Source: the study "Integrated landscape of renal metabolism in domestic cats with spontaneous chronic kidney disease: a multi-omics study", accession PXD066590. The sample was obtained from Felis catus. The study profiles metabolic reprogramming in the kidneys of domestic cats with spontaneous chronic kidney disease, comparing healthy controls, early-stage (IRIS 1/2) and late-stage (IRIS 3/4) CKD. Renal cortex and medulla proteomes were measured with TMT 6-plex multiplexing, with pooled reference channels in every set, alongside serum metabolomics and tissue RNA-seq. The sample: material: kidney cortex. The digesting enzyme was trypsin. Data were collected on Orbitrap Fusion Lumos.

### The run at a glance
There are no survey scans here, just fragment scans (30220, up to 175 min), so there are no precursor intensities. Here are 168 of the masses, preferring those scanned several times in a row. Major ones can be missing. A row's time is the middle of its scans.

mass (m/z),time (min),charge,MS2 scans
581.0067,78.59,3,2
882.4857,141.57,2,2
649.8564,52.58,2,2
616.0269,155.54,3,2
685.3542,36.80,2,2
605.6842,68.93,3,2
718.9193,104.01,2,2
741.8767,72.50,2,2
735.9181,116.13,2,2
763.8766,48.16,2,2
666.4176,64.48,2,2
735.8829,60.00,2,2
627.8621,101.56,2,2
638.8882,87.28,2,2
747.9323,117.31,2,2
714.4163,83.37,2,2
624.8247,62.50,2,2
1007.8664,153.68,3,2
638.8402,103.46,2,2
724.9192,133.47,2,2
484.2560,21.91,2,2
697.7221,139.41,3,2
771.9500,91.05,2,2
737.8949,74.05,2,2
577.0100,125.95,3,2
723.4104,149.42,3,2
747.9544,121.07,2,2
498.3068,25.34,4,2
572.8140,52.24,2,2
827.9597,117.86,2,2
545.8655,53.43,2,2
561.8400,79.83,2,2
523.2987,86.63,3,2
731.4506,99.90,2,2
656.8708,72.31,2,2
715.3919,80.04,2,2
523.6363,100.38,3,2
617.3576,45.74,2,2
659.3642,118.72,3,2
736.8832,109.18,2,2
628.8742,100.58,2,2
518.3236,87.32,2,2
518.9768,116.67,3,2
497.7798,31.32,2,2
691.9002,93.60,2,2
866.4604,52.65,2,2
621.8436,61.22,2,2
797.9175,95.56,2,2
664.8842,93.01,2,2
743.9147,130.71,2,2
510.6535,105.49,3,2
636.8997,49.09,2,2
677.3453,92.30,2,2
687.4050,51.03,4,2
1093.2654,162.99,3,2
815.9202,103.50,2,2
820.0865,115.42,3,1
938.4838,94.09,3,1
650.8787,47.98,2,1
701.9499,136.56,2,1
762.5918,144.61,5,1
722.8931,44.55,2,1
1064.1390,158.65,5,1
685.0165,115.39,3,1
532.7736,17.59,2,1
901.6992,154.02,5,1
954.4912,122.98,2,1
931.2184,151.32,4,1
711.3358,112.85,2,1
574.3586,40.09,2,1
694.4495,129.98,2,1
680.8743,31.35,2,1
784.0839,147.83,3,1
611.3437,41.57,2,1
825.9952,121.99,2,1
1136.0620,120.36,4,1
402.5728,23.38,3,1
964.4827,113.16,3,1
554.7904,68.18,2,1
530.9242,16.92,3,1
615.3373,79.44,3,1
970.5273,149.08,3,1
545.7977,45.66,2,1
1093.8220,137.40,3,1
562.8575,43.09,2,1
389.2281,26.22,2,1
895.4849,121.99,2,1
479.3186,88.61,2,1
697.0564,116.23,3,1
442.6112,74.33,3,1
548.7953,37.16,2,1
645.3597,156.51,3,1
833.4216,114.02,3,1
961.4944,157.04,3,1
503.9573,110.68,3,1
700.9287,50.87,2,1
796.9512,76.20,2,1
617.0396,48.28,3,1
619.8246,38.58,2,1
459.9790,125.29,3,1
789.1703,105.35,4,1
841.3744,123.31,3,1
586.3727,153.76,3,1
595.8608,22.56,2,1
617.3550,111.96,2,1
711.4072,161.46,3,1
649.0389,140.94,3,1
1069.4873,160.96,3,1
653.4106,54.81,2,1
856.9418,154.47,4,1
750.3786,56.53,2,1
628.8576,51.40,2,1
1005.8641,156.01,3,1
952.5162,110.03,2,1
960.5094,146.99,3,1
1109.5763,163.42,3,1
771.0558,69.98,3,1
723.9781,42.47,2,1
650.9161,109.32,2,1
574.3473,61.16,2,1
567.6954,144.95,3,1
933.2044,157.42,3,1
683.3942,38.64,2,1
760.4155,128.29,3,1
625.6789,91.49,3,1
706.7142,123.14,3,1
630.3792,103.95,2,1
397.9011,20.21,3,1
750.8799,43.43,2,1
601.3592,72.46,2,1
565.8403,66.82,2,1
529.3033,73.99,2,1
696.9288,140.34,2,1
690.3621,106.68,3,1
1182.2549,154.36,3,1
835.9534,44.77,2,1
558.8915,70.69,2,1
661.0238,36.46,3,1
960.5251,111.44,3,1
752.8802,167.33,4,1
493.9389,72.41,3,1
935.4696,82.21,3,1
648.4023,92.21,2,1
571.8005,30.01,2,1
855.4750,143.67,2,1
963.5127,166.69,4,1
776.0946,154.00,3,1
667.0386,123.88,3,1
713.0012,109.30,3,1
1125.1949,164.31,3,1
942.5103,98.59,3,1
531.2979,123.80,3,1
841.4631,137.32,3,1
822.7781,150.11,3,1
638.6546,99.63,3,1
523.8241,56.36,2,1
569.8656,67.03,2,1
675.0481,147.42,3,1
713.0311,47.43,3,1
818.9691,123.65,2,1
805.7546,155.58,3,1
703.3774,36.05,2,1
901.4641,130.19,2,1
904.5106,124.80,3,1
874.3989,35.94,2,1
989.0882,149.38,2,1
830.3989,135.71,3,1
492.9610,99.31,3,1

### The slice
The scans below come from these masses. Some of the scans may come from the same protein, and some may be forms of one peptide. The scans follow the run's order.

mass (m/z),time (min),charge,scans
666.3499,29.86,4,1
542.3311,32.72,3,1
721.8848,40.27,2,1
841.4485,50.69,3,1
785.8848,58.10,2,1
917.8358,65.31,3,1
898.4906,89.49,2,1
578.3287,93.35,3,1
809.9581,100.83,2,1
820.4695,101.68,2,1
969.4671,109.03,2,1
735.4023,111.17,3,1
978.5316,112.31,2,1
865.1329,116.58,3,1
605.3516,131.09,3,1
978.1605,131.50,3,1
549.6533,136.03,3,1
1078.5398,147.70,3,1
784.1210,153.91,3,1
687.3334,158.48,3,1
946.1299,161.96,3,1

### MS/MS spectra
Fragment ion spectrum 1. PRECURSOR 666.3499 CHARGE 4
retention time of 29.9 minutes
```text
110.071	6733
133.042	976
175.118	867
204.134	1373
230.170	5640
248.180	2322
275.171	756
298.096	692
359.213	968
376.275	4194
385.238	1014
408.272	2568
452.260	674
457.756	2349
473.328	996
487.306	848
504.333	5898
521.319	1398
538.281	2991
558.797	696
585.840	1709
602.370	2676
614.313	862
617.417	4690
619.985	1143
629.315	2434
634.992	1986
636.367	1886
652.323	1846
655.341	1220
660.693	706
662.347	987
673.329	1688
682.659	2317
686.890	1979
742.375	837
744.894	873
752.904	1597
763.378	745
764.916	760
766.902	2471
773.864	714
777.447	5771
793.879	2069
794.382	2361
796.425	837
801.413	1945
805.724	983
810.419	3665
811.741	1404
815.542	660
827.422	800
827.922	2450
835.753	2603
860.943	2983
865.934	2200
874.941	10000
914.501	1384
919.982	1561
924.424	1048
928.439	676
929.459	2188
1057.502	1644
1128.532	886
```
Peptide matches: {"[TMT6plex]-EVK[TMT6plex]PEETTC[Carbamidomethyl]SEHC[Carbamidomethyl]LQK[TMT6plex]": "99%"}
Protein: Tim10-like domain-containing protein (A0ABI7XZQ9)
Explained peaks:
immonium H: 110.071
immonium C(cam): 133.042
tag ion: 230.170
internal HC[Carbamidomethyl]: 298.096
b1: 359.213
y1: 376.275
b3²⁺: 408.272
y5²⁺: 457.756
y2-NH3: 487.306
y2: 504.333
b5²⁺: 521.319
b6²⁺: 585.840
y3: 617.417
b12³⁺: 629.315
b7²⁺: 636.367
b13³⁺: 682.659
b8²⁺: 686.890
b9²⁺: 766.902
y4: 777.447
b10-H2O²⁺: 801.413
b10²⁺: 810.419
b3: 815.542
b11-H2O²⁺: 865.934
b11²⁺: 874.941
y5: 914.501
y13²⁺: 924.424

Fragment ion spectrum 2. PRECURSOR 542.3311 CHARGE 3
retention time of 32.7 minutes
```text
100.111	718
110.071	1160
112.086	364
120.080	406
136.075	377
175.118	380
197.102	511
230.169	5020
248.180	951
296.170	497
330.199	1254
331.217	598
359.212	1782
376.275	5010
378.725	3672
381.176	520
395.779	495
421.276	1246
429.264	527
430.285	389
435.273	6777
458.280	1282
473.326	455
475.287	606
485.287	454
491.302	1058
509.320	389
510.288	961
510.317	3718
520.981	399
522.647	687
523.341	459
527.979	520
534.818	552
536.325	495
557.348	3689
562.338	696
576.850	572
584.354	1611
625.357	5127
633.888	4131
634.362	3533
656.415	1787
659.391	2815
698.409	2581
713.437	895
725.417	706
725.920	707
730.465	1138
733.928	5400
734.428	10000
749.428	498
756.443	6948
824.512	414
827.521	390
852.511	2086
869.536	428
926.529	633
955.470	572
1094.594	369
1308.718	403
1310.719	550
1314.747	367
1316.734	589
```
Peptide matches: {"[TMT6plex]-EVVVGRPPADK[TMT6plex]": "99%"}
Protein: GB1/RHD3-type G domain-containing protein (ATL3, A0ABI8AGF4)
Explained peaks:
immonium R-NH3: 112.086
tag ion: 230.169
y4²⁺: 330.199
a1: 331.217
b1: 359.212
y1: 376.275
y5²⁺: 378.725
internal PPAD: 381.176
a2: 430.285
b6²⁺: 435.273
b2: 458.280
b7-NH3²⁺: 475.287
y7²⁺: 485.287
y2: 491.302
y8²⁺: 534.818
precursor-H2O³⁺: 536.325
b3: 557.348
y3: 562.338
y9²⁺: 584.354
b10²⁺: 625.357
y10²⁺: 633.888
b4: 656.415
y4: 659.391
b5: 713.437
y5: 756.443
b6-NH3: 852.511
b6: 869.536

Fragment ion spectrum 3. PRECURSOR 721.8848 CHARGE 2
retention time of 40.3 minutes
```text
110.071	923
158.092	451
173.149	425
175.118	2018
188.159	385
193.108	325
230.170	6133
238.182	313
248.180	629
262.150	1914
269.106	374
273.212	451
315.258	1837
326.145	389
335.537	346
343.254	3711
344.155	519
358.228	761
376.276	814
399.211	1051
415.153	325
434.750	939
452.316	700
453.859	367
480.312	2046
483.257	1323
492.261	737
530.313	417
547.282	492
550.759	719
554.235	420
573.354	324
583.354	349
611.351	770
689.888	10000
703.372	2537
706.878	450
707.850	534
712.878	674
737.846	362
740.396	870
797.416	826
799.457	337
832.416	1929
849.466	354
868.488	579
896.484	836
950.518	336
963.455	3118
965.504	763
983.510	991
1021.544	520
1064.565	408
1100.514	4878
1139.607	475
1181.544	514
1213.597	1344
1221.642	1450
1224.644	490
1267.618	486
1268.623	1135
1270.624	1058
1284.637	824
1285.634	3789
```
Peptide matches: {"[TMT6plex]-LHMEGVSVGER": "99%"}
Protein: Tetratricopeptide repeat protein 38 (TTC38, A0ABI8A2M0)
Explained peaks:
immonium H: 110.071
y1-NH3: 158.092
y1: 175.118
tag ion: 230.170
internal HM: 269.106
a1: 315.258
b1: 343.254
y3-NH3: 344.155
b5²⁺: 399.211
a2: 452.316
b2: 480.312
b7-H2O²⁺: 483.257
b7²⁺: 492.261
y5: 547.282
y10²⁺: 550.759
a3: 583.354
b3: 611.351
y7: 703.372
precursor-H2O²⁺: 712.878
b4: 740.396
b5: 797.416
y8: 832.416
a6: 868.488
b6: 896.484
y9: 963.455
b7-H2O: 965.504
b7: 983.510
b8-H2O: 1064.565
y10: 1100.514
b9: 1139.607

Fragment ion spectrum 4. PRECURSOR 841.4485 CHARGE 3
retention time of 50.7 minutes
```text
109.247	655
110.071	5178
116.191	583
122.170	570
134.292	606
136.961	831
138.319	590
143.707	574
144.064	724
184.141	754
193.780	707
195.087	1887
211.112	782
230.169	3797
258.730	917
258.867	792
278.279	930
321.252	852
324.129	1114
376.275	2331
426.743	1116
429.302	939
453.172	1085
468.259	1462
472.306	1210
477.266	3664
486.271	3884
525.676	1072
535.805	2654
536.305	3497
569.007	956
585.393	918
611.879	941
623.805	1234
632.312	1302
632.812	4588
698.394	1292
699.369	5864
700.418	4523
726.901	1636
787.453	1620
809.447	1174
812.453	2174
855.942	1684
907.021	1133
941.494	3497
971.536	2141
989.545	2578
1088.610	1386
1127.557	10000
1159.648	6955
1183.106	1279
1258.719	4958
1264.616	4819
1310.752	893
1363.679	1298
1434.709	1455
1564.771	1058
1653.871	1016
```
Peptide matches: {"K[TMT6plex]NLDSTTVAVHGEEIYC[Carbamidomethyl]K[TMT6plex]": "95%"}
Protein: Cysteine and glycine-rich protein 1 (CSRP1, A0ABI7W8H2)
Explained peaks:
immonium H: 110.071
internal HG: 195.087
tag ion: 230.169
internal HGE: 324.129
y1: 376.275
internal HGEE: 453.172
b2: 472.306
b7-H2O²⁺: 486.271
b8-H2O²⁺: 535.805
y2: 536.305
b3: 585.393
y8-H2O²⁺: 623.805
y8²⁺: 632.812
b11²⁺: 698.394
y3: 699.369
b4: 700.418
b12²⁺: 726.901
b5: 787.453
y4: 812.453
b14²⁺: 855.942
y5: 941.494
b7-H2O: 971.536
b7: 989.545
b8: 1088.610
y7: 1127.557
b9: 1159.648
b10: 1258.719
y8: 1264.616
y9: 1363.679
y10: 1434.709

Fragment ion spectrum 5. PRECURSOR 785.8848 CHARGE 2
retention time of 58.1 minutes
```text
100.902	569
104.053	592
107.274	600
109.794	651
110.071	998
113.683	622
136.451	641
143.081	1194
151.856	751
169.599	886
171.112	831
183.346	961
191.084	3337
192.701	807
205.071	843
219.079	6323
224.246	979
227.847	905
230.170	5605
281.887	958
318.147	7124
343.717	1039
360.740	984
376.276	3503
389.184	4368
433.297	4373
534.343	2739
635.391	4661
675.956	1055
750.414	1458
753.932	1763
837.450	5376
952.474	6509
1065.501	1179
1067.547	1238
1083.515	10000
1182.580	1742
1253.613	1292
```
Peptide matches: {"SMVAVMDSDTTGK[TMT6plex]": "99%"}
Protein: EF-hand domain-containing protein (PCYOX1, A0ABI7ZTT2)
Explained peaks:
immonium M: 104.053
internal VA: 171.112
a2: 191.084
b2: 219.079
tag ion: 230.170
b3: 318.147
y1: 376.276
b4: 389.184
y2: 433.297
y3: 534.343
y4: 635.391
y5: 750.414
y6: 837.450
y7: 952.474
y8-H2O: 1065.501
y8: 1083.515
y9: 1182.580
y10: 1253.613

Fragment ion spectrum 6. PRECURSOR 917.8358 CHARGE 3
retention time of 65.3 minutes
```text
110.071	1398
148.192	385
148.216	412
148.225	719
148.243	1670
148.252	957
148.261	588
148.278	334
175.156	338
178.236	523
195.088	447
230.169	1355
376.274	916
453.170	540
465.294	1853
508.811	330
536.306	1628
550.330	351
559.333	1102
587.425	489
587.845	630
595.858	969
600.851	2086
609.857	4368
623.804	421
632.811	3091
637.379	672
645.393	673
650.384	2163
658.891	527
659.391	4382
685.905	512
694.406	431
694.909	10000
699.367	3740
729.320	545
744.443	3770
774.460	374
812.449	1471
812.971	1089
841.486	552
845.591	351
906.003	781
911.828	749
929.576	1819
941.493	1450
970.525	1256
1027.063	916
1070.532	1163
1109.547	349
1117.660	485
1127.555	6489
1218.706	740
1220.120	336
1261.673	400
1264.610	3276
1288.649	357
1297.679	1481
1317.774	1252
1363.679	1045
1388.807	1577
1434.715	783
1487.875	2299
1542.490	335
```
Against scan 4, this peptide measures about 229.16 Da heavier. Recurring here: that scan's y3, y4, y5, y7, y8, y8²⁺, y9 and y10. Shifted by that mass: that scan's b4 to 929.576, b7 to 1218.706, b8 to 1317.774, b9 to 1388.807, b10 to 1487.875.
Peptide matches: {"[TMT6plex]-K[TMT6plex]NLDSTTVAVHGEEIYC[Carbamidomethyl]K[TMT6plex]": "99%"}
Protein: Cysteine and glycine-rich protein 1 (CSRP1, A0ABI7W8H2)
Explained peaks:
immonium H: 110.071
internal HG: 195.088
tag ion: 230.169
y1: 376.274
internal HGEE: 453.170
b4²⁺: 465.294
b5²⁺: 508.811
y2: 536.306
b6-H2O²⁺: 550.330
b6²⁺: 559.333
b1: 587.425
b7-H2O²⁺: 600.851
b7²⁺: 609.857
y8-H2O²⁺: 623.804
y8²⁺: 632.811
b8-H2O²⁺: 650.384
b8²⁺: 659.391
b9-H2O²⁺: 685.905
b9²⁺: 694.909
y3: 699.367
b10²⁺: 744.443
y4: 812.449
b11²⁺: 812.971
b12²⁺: 841.486
b13²⁺: 906.003
precursor-H2O³⁺: 911.828
b4: 929.576
y5: 941.493
b14²⁺: 970.525
b15²⁺: 1027.063
y6: 1070.532
y7-H2O: 1109.547
b6: 1117.660
y7: 1127.555
b7: 1218.706
y8: 1264.610
b8: 1317.774
y9: 1363.679
b9: 1388.807
y10: 1434.715
b10: 1487.875

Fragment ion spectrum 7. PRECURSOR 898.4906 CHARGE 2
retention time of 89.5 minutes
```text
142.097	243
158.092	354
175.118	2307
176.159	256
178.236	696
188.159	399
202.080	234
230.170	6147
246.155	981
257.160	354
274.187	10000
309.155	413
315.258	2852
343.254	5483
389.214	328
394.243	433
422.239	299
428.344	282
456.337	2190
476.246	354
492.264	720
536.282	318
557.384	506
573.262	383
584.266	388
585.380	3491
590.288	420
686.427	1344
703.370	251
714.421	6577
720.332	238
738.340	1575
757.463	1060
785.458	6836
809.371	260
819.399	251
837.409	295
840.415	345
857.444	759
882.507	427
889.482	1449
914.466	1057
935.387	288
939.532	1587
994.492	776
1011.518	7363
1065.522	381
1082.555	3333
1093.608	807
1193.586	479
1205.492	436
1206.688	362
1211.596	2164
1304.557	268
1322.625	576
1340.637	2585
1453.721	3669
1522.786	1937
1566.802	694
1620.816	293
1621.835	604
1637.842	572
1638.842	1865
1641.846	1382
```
Peptide matches: {"[TMT6plex]-IIEEAPGPGINSDVR": "99%"}
Protein: Methylcrotonoyl-CoA carboxylase 1 (MCCC1, A0ABI7YYC7)
Explained peaks:
y1-NH3: 158.092
y1: 175.118
internal NS: 202.080
tag ion: 230.170
y2-NH3: 257.160
y2: 274.187
internal PGPG: 309.155
a1: 315.258
b1: 343.254
y3: 389.214
internal PGPGI: 422.239
a2: 428.344
b2: 456.337
y4: 476.246
internal PGPGIN: 536.282
a3: 557.384
y5-NH3: 573.262
internal PGINSD: 584.266
b3: 585.380
y5: 590.288
a4: 686.427
y6: 703.370
b4: 714.421
a5: 757.463
b5: 785.458
y8-NH3: 840.415
y8: 857.444
b6: 882.507
precursor-H2O²⁺: 889.482
y9: 914.466
b7: 939.532
y10-NH3: 994.492
y10: 1011.518
y11-NH3: 1065.522
y11: 1082.555
b9: 1093.608
y12-H2O: 1193.586
b10: 1206.688
y12: 1211.596
y13-H2O: 1322.625
y13: 1340.637
y14: 1453.721
b13: 1522.786

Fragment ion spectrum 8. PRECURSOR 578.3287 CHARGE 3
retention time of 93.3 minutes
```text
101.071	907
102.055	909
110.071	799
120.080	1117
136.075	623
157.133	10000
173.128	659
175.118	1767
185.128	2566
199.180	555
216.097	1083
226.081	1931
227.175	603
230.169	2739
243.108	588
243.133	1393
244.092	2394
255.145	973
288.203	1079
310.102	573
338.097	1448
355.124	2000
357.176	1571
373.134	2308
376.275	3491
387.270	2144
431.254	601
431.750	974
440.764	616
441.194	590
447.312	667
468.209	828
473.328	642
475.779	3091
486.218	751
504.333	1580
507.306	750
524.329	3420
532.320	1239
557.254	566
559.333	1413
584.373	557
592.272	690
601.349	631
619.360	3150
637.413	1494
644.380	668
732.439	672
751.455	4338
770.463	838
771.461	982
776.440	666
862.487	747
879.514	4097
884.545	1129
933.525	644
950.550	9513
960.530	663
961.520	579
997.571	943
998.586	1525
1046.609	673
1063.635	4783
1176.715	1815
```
Peptide matches: {"AIENELLAQNIHVIR": "99%"}
Protein: Glutathione synthetase (GSS, A0ABI8A7W8)
Explained peaks:
immonium Q: 101.071
immonium E: 102.055
immonium H: 110.071
a2: 157.133
y1: 175.118
b2: 185.128
internal LL-CO: 199.180
internal EN-CO: 216.097
internal EN-H2O: 226.081
internal LL: 227.175
internal QN: 243.108
internal IE: 243.133
internal EN: 244.092
y2: 288.203
internal ENE-H2O: 355.124
internal IEN: 357.176
internal ENE: 373.134
y3: 387.270
y7-NH3²⁺: 431.750
y8²⁺: 475.779
internal IENE: 486.218
y4-NH3: 507.306
y4: 524.329
y9²⁺: 532.320
b5: 557.254
y5: 637.413
y11-H2O²⁺: 644.380
y6: 751.455
y7-NH3: 862.487
y7: 879.514
y8-NH3: 933.525
y8: 950.550
y9-NH3: 1046.609
y9: 1063.635
y10: 1176.715

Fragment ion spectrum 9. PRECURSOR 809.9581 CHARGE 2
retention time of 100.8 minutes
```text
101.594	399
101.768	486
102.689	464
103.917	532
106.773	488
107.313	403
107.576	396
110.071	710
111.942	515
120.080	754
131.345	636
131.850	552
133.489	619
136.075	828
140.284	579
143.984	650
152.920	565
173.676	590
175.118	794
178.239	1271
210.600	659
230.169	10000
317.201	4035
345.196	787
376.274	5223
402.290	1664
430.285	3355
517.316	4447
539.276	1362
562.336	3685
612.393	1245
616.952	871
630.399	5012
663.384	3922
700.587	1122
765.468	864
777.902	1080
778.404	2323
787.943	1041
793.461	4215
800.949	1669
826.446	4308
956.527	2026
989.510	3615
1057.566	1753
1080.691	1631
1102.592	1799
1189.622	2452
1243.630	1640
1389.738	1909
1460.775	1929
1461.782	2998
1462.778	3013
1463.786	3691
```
Peptide matches: {"[TMT6plex]-SISLYYTGEK[TMT6plex]": "99%"}
Protein: Nucleolin (NCL, A0ABI7ZIZ4)
Explained peaks:
immonium Y: 136.075
tag ion: 230.169
b1: 317.201
y1: 376.274
a2: 402.290
b2: 430.285
b3: 517.316
y3: 562.336
b4-H2O: 612.393
b4: 630.399
y4: 663.384
a5: 765.468
b5: 793.461
precursor-H2O²⁺: 800.949
y5: 826.446
b6: 956.527
y6: 989.510
b7: 1057.566
y7: 1102.592
y8: 1189.622
b9: 1243.630

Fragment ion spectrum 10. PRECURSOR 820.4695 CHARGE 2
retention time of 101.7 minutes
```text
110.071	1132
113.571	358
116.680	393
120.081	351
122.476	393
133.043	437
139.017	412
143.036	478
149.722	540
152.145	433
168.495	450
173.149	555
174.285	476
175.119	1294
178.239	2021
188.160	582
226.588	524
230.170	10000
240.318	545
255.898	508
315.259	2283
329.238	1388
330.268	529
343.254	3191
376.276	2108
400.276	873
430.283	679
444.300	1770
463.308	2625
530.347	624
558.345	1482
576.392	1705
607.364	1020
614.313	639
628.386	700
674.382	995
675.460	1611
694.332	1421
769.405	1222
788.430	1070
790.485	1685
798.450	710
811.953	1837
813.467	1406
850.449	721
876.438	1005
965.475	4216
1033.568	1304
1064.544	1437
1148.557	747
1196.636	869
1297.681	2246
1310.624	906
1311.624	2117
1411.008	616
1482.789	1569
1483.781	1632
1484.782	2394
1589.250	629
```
Peptide matches: {"[TMT6plex]-ITYNEDVLSK[TMT6plex]": "99%"}
Protein: RING-type E3 ubiquitin transferase (ZNRF2, A0ABI7Y6F9)
Explained peaks:
tag ion: 230.170
a1: 315.259
b1: 343.254
y1: 376.276
b2: 444.300
y2: 463.308
y3: 576.392
b3: 607.364
y4: 675.460
y5: 790.485
precursor-NH3²⁺: 811.953
b5: 850.449
b6: 965.475
y7: 1033.568
b7: 1064.544
y8: 1196.636
y9: 1297.681

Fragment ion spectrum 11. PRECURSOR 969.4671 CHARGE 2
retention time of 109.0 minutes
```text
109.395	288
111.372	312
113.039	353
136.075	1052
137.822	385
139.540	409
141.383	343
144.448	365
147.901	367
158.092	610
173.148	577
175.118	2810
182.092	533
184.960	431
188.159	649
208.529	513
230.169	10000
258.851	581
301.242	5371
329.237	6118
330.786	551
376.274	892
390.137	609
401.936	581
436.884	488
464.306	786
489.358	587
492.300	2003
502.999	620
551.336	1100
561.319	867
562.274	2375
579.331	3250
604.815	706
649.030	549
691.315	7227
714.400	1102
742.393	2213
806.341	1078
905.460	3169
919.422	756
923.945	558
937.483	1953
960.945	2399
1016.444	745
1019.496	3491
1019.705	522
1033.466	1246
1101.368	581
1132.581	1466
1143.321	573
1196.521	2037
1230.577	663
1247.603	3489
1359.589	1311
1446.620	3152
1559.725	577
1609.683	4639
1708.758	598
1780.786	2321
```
Peptide matches: {"[TMT6plex]-VYSYYNLDENC[Carbamidomethyl]IR": "99%"}
Protein: Complement C3 (C3, A0ABI8ASK7)
Explained peaks:
immonium Y: 136.075
y1-NH3: 158.092
y1: 175.118
tag ion: 230.169
a1: 301.242
b1: 329.237
a2: 464.306
b2: 492.300
a3: 551.336
b3-H2O: 561.319
y4: 562.274
b3: 579.331
y5: 691.315
a4: 714.400
b4: 742.393
y6: 806.341
b5: 905.460
y7: 919.422
precursor-NH3²⁺: 960.945
y8-NH3: 1016.444
b6: 1019.496
y8: 1033.466
b7: 1132.581
y9: 1196.521
b8-NH3: 1230.577
b8: 1247.603
y10: 1359.589
y11: 1446.620
y12: 1609.683

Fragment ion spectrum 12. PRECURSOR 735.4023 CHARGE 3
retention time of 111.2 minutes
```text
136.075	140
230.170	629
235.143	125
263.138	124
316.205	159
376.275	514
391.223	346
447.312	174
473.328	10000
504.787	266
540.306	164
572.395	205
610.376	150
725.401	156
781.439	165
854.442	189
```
Peptide matches: {"[TMT6plex]-IHSVDLNATGLEDYAK[TMT6plex]": "99%"}
Protein: Aminoglycoside phosphotransferase domain-containing protein (ACAD10, A0ABI8ACX2)
Explained peaks:
immonium Y: 136.075
tag ion: 230.170
y1: 376.275
b5²⁺: 391.223
y2: 447.312
b7²⁺: 504.787
b8²⁺: 540.306
y3: 610.376
y4: 725.401
b5: 781.439
y5: 854.442

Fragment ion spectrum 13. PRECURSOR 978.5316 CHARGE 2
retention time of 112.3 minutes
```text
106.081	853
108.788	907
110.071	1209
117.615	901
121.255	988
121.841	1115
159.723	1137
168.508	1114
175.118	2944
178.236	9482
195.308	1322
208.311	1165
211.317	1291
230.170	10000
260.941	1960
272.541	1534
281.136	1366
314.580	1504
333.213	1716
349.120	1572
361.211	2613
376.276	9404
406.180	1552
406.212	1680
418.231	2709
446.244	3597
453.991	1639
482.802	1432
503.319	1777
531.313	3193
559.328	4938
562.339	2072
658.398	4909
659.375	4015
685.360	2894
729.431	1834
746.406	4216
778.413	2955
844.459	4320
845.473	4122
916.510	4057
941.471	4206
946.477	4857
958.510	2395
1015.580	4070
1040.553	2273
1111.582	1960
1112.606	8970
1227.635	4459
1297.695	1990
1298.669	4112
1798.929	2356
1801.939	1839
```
Peptide matches: {"[TMT6plex]-MGIQSVAVYSEADK[TMT6plex]": "99%"}
Protein: Methylcrotonoyl-CoA carboxylase 1 (MCCC1, A0ABI7YYC7)
Explained peaks:
tag ion: 230.170
a1: 333.213
b1: 361.211
y1: 376.276
b2: 418.231
a3: 503.319
b3: 531.313
y3: 562.339
b4: 659.375
b5: 746.406
y5: 778.413
b6: 845.473
b7: 916.510
y6: 941.471
b8: 1015.580
y7: 1040.553
y8: 1111.582

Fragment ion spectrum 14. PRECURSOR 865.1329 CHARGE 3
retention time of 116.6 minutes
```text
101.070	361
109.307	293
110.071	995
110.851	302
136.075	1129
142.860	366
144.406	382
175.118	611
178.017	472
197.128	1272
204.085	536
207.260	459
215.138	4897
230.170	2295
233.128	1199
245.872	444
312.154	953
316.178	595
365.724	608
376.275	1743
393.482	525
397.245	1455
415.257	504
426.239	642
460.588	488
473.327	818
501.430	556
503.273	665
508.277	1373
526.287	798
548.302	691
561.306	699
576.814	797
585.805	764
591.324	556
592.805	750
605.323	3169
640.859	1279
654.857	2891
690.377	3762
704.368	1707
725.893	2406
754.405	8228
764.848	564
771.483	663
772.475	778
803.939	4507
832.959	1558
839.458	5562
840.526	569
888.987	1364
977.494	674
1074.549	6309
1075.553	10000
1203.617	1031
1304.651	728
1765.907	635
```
Peptide matches: {"TK[TMT6plex]AIEHADGGVAAGVAVLDNPYPV": "99%"}
Protein: Glutathione synthetase (GSS, A0ABI8A7W8)
Explained peaks:
immonium H: 110.071
immonium Y: 136.075
y2-H2O: 197.128
y2: 215.138
tag ion: 230.170
b8²⁺: 548.302
b9²⁺: 576.814
b10²⁺: 605.323
b11²⁺: 654.857
b12²⁺: 690.377
b13²⁺: 725.893
b14²⁺: 754.405
b5: 772.475
b15²⁺: 803.939
b16²⁺: 839.458
b17²⁺: 888.987

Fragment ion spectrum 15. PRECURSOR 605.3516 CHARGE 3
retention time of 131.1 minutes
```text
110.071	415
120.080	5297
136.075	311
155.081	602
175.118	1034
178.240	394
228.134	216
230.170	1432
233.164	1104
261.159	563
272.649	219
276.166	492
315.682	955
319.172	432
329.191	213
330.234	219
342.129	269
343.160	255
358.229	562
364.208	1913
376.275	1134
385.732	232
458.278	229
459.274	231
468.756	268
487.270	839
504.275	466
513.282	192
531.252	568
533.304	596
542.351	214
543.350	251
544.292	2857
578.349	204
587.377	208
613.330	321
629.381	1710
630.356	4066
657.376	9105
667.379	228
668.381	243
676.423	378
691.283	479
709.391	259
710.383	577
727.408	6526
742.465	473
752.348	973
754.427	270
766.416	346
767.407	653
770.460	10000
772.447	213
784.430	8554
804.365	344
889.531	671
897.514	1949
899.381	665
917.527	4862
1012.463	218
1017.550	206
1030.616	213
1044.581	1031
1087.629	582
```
Peptide matches: {"[TMT6plex]-QEGIIFIGPPSSAIR": "99%"}
Protein: Methylcrotonoyl-CoA carboxylase 1 (MCCC1, A0ABI7YYC7)
Explained peaks:
immonium F: 120.080
internal GP: 155.081
y1: 175.118
tag ion: 230.170
internal IF-CO: 233.164
internal IF: 261.159
y6²⁺: 315.682
a1: 330.234
internal PSSA: 343.160
b1: 358.229
y7²⁺: 364.208
a2: 459.274
b2: 487.270
y5: 533.304
b3: 544.292
y6-NH3: 613.330
a4: 629.381
y6: 630.356
b4: 657.376
y7-H2O: 709.391
y7-NH3: 710.383
y7: 727.408
a5: 742.465
y8-H2O: 766.416
y8-NH3: 767.407
b5: 770.460
y8: 784.430
a6: 889.531
y9: 897.514
b6: 917.527
b7: 1030.616
y10: 1044.581
b8: 1087.629

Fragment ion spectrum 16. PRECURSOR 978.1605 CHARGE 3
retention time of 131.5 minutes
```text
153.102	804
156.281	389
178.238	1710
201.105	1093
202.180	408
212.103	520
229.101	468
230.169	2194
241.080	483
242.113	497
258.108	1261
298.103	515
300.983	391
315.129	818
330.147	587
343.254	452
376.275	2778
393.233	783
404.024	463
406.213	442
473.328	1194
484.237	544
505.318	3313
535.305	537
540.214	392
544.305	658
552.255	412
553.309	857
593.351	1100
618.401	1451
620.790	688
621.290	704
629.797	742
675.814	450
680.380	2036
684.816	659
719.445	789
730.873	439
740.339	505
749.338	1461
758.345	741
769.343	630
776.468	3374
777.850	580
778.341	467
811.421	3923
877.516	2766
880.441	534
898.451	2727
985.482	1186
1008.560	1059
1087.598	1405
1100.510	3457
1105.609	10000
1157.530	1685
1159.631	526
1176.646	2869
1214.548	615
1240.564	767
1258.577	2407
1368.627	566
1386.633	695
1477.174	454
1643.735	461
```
Peptide matches: {"[TMT6plex]-YLSSMSSDGTQEGAIAPMTGTIEK[TMT6plex]": "99%"}
Protein: Methylcrotonoyl-CoA carboxylase 1 (MCCC1, A0ABI7YYC7)
Explained peaks:
internal PM-CO: 201.105
internal PM: 229.101
tag ion: 230.169
internal QE: 258.108
internal QEG: 315.129
internal PMT: 330.147
y1: 376.275
b1: 393.233
y2: 505.318
y8-H2O²⁺: 544.305
y8²⁺: 553.309
b3: 593.351
y3: 618.401
b4: 680.380
y4: 719.445
y5: 776.468
b5: 811.421
y6: 877.516
b6-H2O: 880.441
b6: 898.451
b7: 985.482
y7: 1008.560
y8-H2O: 1087.598
b8: 1100.510
y8: 1105.609
b9: 1157.530
y9: 1176.646
b10-H2O: 1240.564
b10: 1258.577
b11-H2O: 1368.627
b11: 1386.633
b14: 1643.735

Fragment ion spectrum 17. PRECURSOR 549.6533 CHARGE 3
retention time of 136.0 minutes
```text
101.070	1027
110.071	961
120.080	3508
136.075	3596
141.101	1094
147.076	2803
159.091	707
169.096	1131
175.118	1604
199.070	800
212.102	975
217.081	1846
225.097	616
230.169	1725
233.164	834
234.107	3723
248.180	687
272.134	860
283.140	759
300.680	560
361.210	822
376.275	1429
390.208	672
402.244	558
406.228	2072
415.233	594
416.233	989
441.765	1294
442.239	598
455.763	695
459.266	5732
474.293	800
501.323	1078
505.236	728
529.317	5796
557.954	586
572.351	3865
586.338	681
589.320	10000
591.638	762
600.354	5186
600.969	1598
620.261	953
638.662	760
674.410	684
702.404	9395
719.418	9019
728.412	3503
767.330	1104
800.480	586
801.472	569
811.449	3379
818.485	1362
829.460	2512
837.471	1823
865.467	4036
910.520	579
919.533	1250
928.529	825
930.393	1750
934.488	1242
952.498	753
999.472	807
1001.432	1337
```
Peptide matches: {"[TMT6plex]-EGIAQTVFLGLNR": "99%"}
Protein: Glutathione synthetase (GSS, A0ABI8A7W8)
Explained peaks:
immonium Q: 101.070
immonium F: 120.080
y1: 175.118
tag ion: 230.169
y2-NH3: 272.134
y3: 402.244
b2: 416.233
y4-NH3: 442.239
y4: 459.266
a3: 501.323
b3: 529.317
y5: 572.351
b4: 600.354
y6: 719.418
b5: 728.412
b6-H2O: 811.449
y7: 818.485
b6: 829.460
b7-H2O: 910.520
y8: 919.533
b7: 928.529

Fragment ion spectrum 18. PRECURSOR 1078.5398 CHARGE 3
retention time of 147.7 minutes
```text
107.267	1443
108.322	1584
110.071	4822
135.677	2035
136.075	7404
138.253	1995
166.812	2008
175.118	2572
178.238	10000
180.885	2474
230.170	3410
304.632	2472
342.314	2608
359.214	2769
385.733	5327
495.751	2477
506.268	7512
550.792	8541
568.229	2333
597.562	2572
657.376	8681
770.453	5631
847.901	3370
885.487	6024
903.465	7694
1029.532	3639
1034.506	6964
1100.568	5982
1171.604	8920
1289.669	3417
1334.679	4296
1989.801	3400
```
Peptide matches: {"[TMT6plex]-ELGGAIDSGAAYVLEQATSHMGNSTQAAVR": "90%"}
Protein: GB1/RHD3-type G domain-containing protein (ATL3, A0ABI8AGF4)
Explained peaks:
immonium H: 110.071
immonium Y: 136.075
y1: 175.118
tag ion: 230.170
b1: 359.214
b5: 657.376
b6: 770.453
b7: 885.487
y9: 903.465
b9: 1029.532
y10: 1034.506
b10: 1100.568
b11: 1171.604
b12: 1334.679

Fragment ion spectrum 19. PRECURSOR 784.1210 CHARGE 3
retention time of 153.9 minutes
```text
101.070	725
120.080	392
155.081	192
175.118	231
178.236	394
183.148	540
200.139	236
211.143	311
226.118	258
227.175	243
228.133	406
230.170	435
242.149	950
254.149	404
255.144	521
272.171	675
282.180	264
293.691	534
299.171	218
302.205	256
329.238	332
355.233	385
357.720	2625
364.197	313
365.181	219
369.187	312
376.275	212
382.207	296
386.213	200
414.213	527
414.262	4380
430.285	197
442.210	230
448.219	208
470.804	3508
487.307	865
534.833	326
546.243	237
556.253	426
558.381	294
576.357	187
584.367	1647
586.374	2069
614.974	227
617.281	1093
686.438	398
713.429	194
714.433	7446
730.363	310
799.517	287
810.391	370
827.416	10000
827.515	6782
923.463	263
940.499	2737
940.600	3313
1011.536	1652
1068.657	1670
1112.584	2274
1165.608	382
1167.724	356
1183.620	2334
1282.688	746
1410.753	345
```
Peptide matches: {"[TMT6plex]-VTGVQLLQVATALPIAC[Carbamidomethyl]NPR": "99%"}
Protein: AB hydrolase-1 domain-containing protein (EPHX2, A0ABI7ZL20)
Explained peaks:
immonium Q: 101.070
y1: 175.118
internal LP-CO: 183.148
internal VQ-CO: 200.139
internal LP: 211.143
internal LL: 227.175
internal VQ: 228.133
tag ion: 230.170
internal QL: 242.149
y2-NH3: 255.144
y2: 272.171
internal ALP: 282.180
internal QVA: 299.171
b1: 329.238
internal QLL: 355.233
y3-NH3: 369.187
y3: 386.213
y7²⁺: 414.213
b2: 430.285
internal PIAC[Carbamidomethyl]: 442.210
b3: 487.307
y4: 546.243
internal PIAC[Carbamidomethyl]N: 556.253
a4: 558.381
b4: 586.374
y5: 617.281
a5: 686.438
b5: 714.433
y6: 730.363
a6: 799.517
y7-NH3: 810.391
y7: 827.416
b6: 827.515
y8: 940.499
b7: 940.600
y9: 1011.536
b8: 1068.657
y10: 1112.584
y11-H2O: 1165.608
b9: 1167.724
y11: 1183.620
y12: 1282.688
y13: 1410.753

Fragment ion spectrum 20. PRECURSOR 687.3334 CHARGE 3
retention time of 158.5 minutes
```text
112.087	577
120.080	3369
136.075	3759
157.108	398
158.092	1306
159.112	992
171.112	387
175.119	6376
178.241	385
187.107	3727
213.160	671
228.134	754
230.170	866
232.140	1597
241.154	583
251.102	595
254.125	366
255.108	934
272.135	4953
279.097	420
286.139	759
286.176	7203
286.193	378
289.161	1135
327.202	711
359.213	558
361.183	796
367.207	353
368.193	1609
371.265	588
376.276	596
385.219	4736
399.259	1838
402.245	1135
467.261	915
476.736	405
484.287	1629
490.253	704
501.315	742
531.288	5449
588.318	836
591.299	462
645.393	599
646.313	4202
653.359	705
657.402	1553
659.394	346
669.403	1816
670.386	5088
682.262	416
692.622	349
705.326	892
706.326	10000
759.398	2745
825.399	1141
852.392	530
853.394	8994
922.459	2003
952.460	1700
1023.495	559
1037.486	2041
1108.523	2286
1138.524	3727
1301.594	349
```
Peptide matches: {"[TMT6plex]-EMTDFVADYLDGIEGR": "99%"}
Protein: Growth factor receptor bound protein 10 (GRB10, A0ABI7X492)
Explained peaks:
immonium R-NH3: 112.087
immonium F: 120.080
immonium Y: 136.075
y1-H2O: 157.108
y1-NH3: 158.092
internal VA: 171.112
y1: 175.119
tag ion: 230.170
y2: 232.140
internal DY-CO: 251.102
internal DY: 279.097
internal VAD: 286.139
b1: 359.213
y3: 361.183
b2: 490.253
y5: 531.288
b3: 591.299
y6: 646.313
b4: 706.326
y7: 759.398
a5: 825.399
b5: 853.394
y8: 922.459
b6: 952.460
b7: 1023.495
y9: 1037.486
y10: 1108.523
b8: 1138.524
b9: 1301.594

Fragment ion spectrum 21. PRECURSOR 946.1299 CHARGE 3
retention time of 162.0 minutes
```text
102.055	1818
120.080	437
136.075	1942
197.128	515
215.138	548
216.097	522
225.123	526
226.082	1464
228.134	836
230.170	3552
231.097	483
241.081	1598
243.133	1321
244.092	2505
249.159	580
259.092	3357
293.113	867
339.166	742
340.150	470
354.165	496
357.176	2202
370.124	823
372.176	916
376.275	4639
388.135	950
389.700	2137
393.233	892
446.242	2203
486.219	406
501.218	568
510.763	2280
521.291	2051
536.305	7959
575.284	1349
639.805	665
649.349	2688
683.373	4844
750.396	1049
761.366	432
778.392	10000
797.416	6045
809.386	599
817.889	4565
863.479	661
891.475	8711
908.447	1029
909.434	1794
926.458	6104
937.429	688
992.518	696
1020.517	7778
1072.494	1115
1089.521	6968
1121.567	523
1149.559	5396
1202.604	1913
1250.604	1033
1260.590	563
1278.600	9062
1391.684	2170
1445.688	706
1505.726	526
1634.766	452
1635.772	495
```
Peptide matches: {"[TMT6plex]-YQQELEEEINELYENFC[Carbamidomethyl]K[TMT6plex]": "99%"}
Protein: GB1/RHD3-type G domain-containing protein (ATL3, A0ABI8AGF4)
Explained peaks:
immonium E: 102.055
immonium F: 120.080
immonium Y: 136.075
internal EL-CO: 215.138
internal NE-CO: 216.097
internal EL-H2O: 225.123
internal NE-H2O: 226.082
internal IN: 228.134
tag ion: 230.170
internal EE-CO: 231.097
internal EE-H2O: 241.081
internal EL: 243.133
internal NE: 244.092
internal EE: 259.092
internal YE: 293.113
internal EIN-H2O: 339.166
internal ELE-H2O: 354.165
internal EIN: 357.176
internal EEE-H2O: 370.124
internal ELE: 372.176
y1: 376.275
internal EEE: 388.135
b1: 393.233
internal EEIN: 486.219
internal ELEE: 501.218
b2: 521.291
y2: 536.305
b3: 649.349
y3: 683.373
a4: 750.396
b4-NH3: 761.366
b4: 778.392
y4: 797.416
a5: 863.479
b5: 891.475
y5-H2O: 908.447
y5-NH3: 909.434
y5: 926.458
a6: 992.518
b6: 1020.517
y6-NH3: 1072.494
y6: 1089.521
a7: 1121.567
b7: 1149.559
y7: 1202.604
a8: 1250.604
b8-H2O: 1260.590
b8: 1278.600
b9: 1391.684
y9: 1445.688
b10: 1505.726
b11: 1634.766
b11 M+1: 1635.772

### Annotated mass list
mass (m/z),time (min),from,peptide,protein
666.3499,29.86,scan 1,[TMT6plex]-EVK[TMT6plex]PEETTC[Carbamidomethyl]SEHC[Carbamidomethyl]LQK[TMT6plex],Tim10-like domain-containing protein (A0ABI7XZQ9)
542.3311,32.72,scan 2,[TMT6plex]-EVVVGRPPADK[TMT6plex],ATL3
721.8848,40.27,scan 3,[TMT6plex]-LHMEGVSVGER,TTC38
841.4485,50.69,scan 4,K[TMT6plex]NLDSTTVAVHGEEIYC[Carbamidomethyl]K[TMT6plex],CSRP1
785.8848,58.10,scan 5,SMVAVMDSDTTGK[TMT6plex],PCYOX1
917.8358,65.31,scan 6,[TMT6plex]-K[TMT6plex]NLDSTTVAVHGEEIYC[Carbamidomethyl]K[TMT6plex],CSRP1
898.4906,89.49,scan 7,[TMT6plex]-IIEEAPGPGINSDVR,MCCC1
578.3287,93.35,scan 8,AIENELLAQNIHVIR,GSS
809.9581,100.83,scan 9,[TMT6plex]-SISLYYTGEK[TMT6plex],NCL
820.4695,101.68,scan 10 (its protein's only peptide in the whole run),[TMT6plex]-ITYNEDVLSK[TMT6plex],ZNRF2 (rests on one peptide)
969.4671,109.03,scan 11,[TMT6plex]-VYSYYNLDENC[Carbamidomethyl]IR,Complement C3 (A0ABI8ASK7)
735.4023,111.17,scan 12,[TMT6plex]-IHSVDLNATGLEDYAK[TMT6plex],ACAD10
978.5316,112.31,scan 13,[TMT6plex]-MGIQSVAVYSEADK[TMT6plex],MCCC1
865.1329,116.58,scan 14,TK[TMT6plex]AIEHADGGVAAGVAVLDNPYPV,GSS
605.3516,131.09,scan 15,[TMT6plex]-QEGIIFIGPPSSAIR,MCCC1
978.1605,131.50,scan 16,[TMT6plex]-YLSSMSSDGTQEGAIAPMTGTIEK[TMT6plex],MCCC1
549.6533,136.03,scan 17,[TMT6plex]-EGIAQTVFLGLNR,GSS
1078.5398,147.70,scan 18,[TMT6plex]-ELGGAIDSGAAYVLEQATSHMGNSTQAAVR,ATL3
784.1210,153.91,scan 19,[TMT6plex]-VTGVQLLQVATALPIAC[Carbamidomethyl]NPR,EPHX2
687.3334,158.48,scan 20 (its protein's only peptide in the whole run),[TMT6plex]-EMTDFVADYLDGIEGR,GRB10 (rests on one peptide)
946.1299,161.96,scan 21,[TMT6plex]-YQQELEEEINELYENFC[Carbamidomethyl]K[TMT6plex],ATL3

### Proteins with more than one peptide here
- Scans 2, 18 and 21: 3 peptides of GB1/RHD3-type G domain-containing protein (ATL3, A0ABI8AGF4). These scans cover residues 395-412 and 480-520 of its 523 residues.
- Scans 7, 13, 15 and 16: 4 peptides of Methylcrotonoyl-CoA carboxylase 1 (MCCC1, A0ABI7YYC7). These scans cover residues 71-84, 144-158, 285-299 and 636-659 of its 725 residues.
- Scans 8, 14 and 17: 3 peptides of Glutathione synthetase (GSS, A0ABI8A7W8). These scans cover residues 113-125, 222-236 and 483-506 of its 506 residues.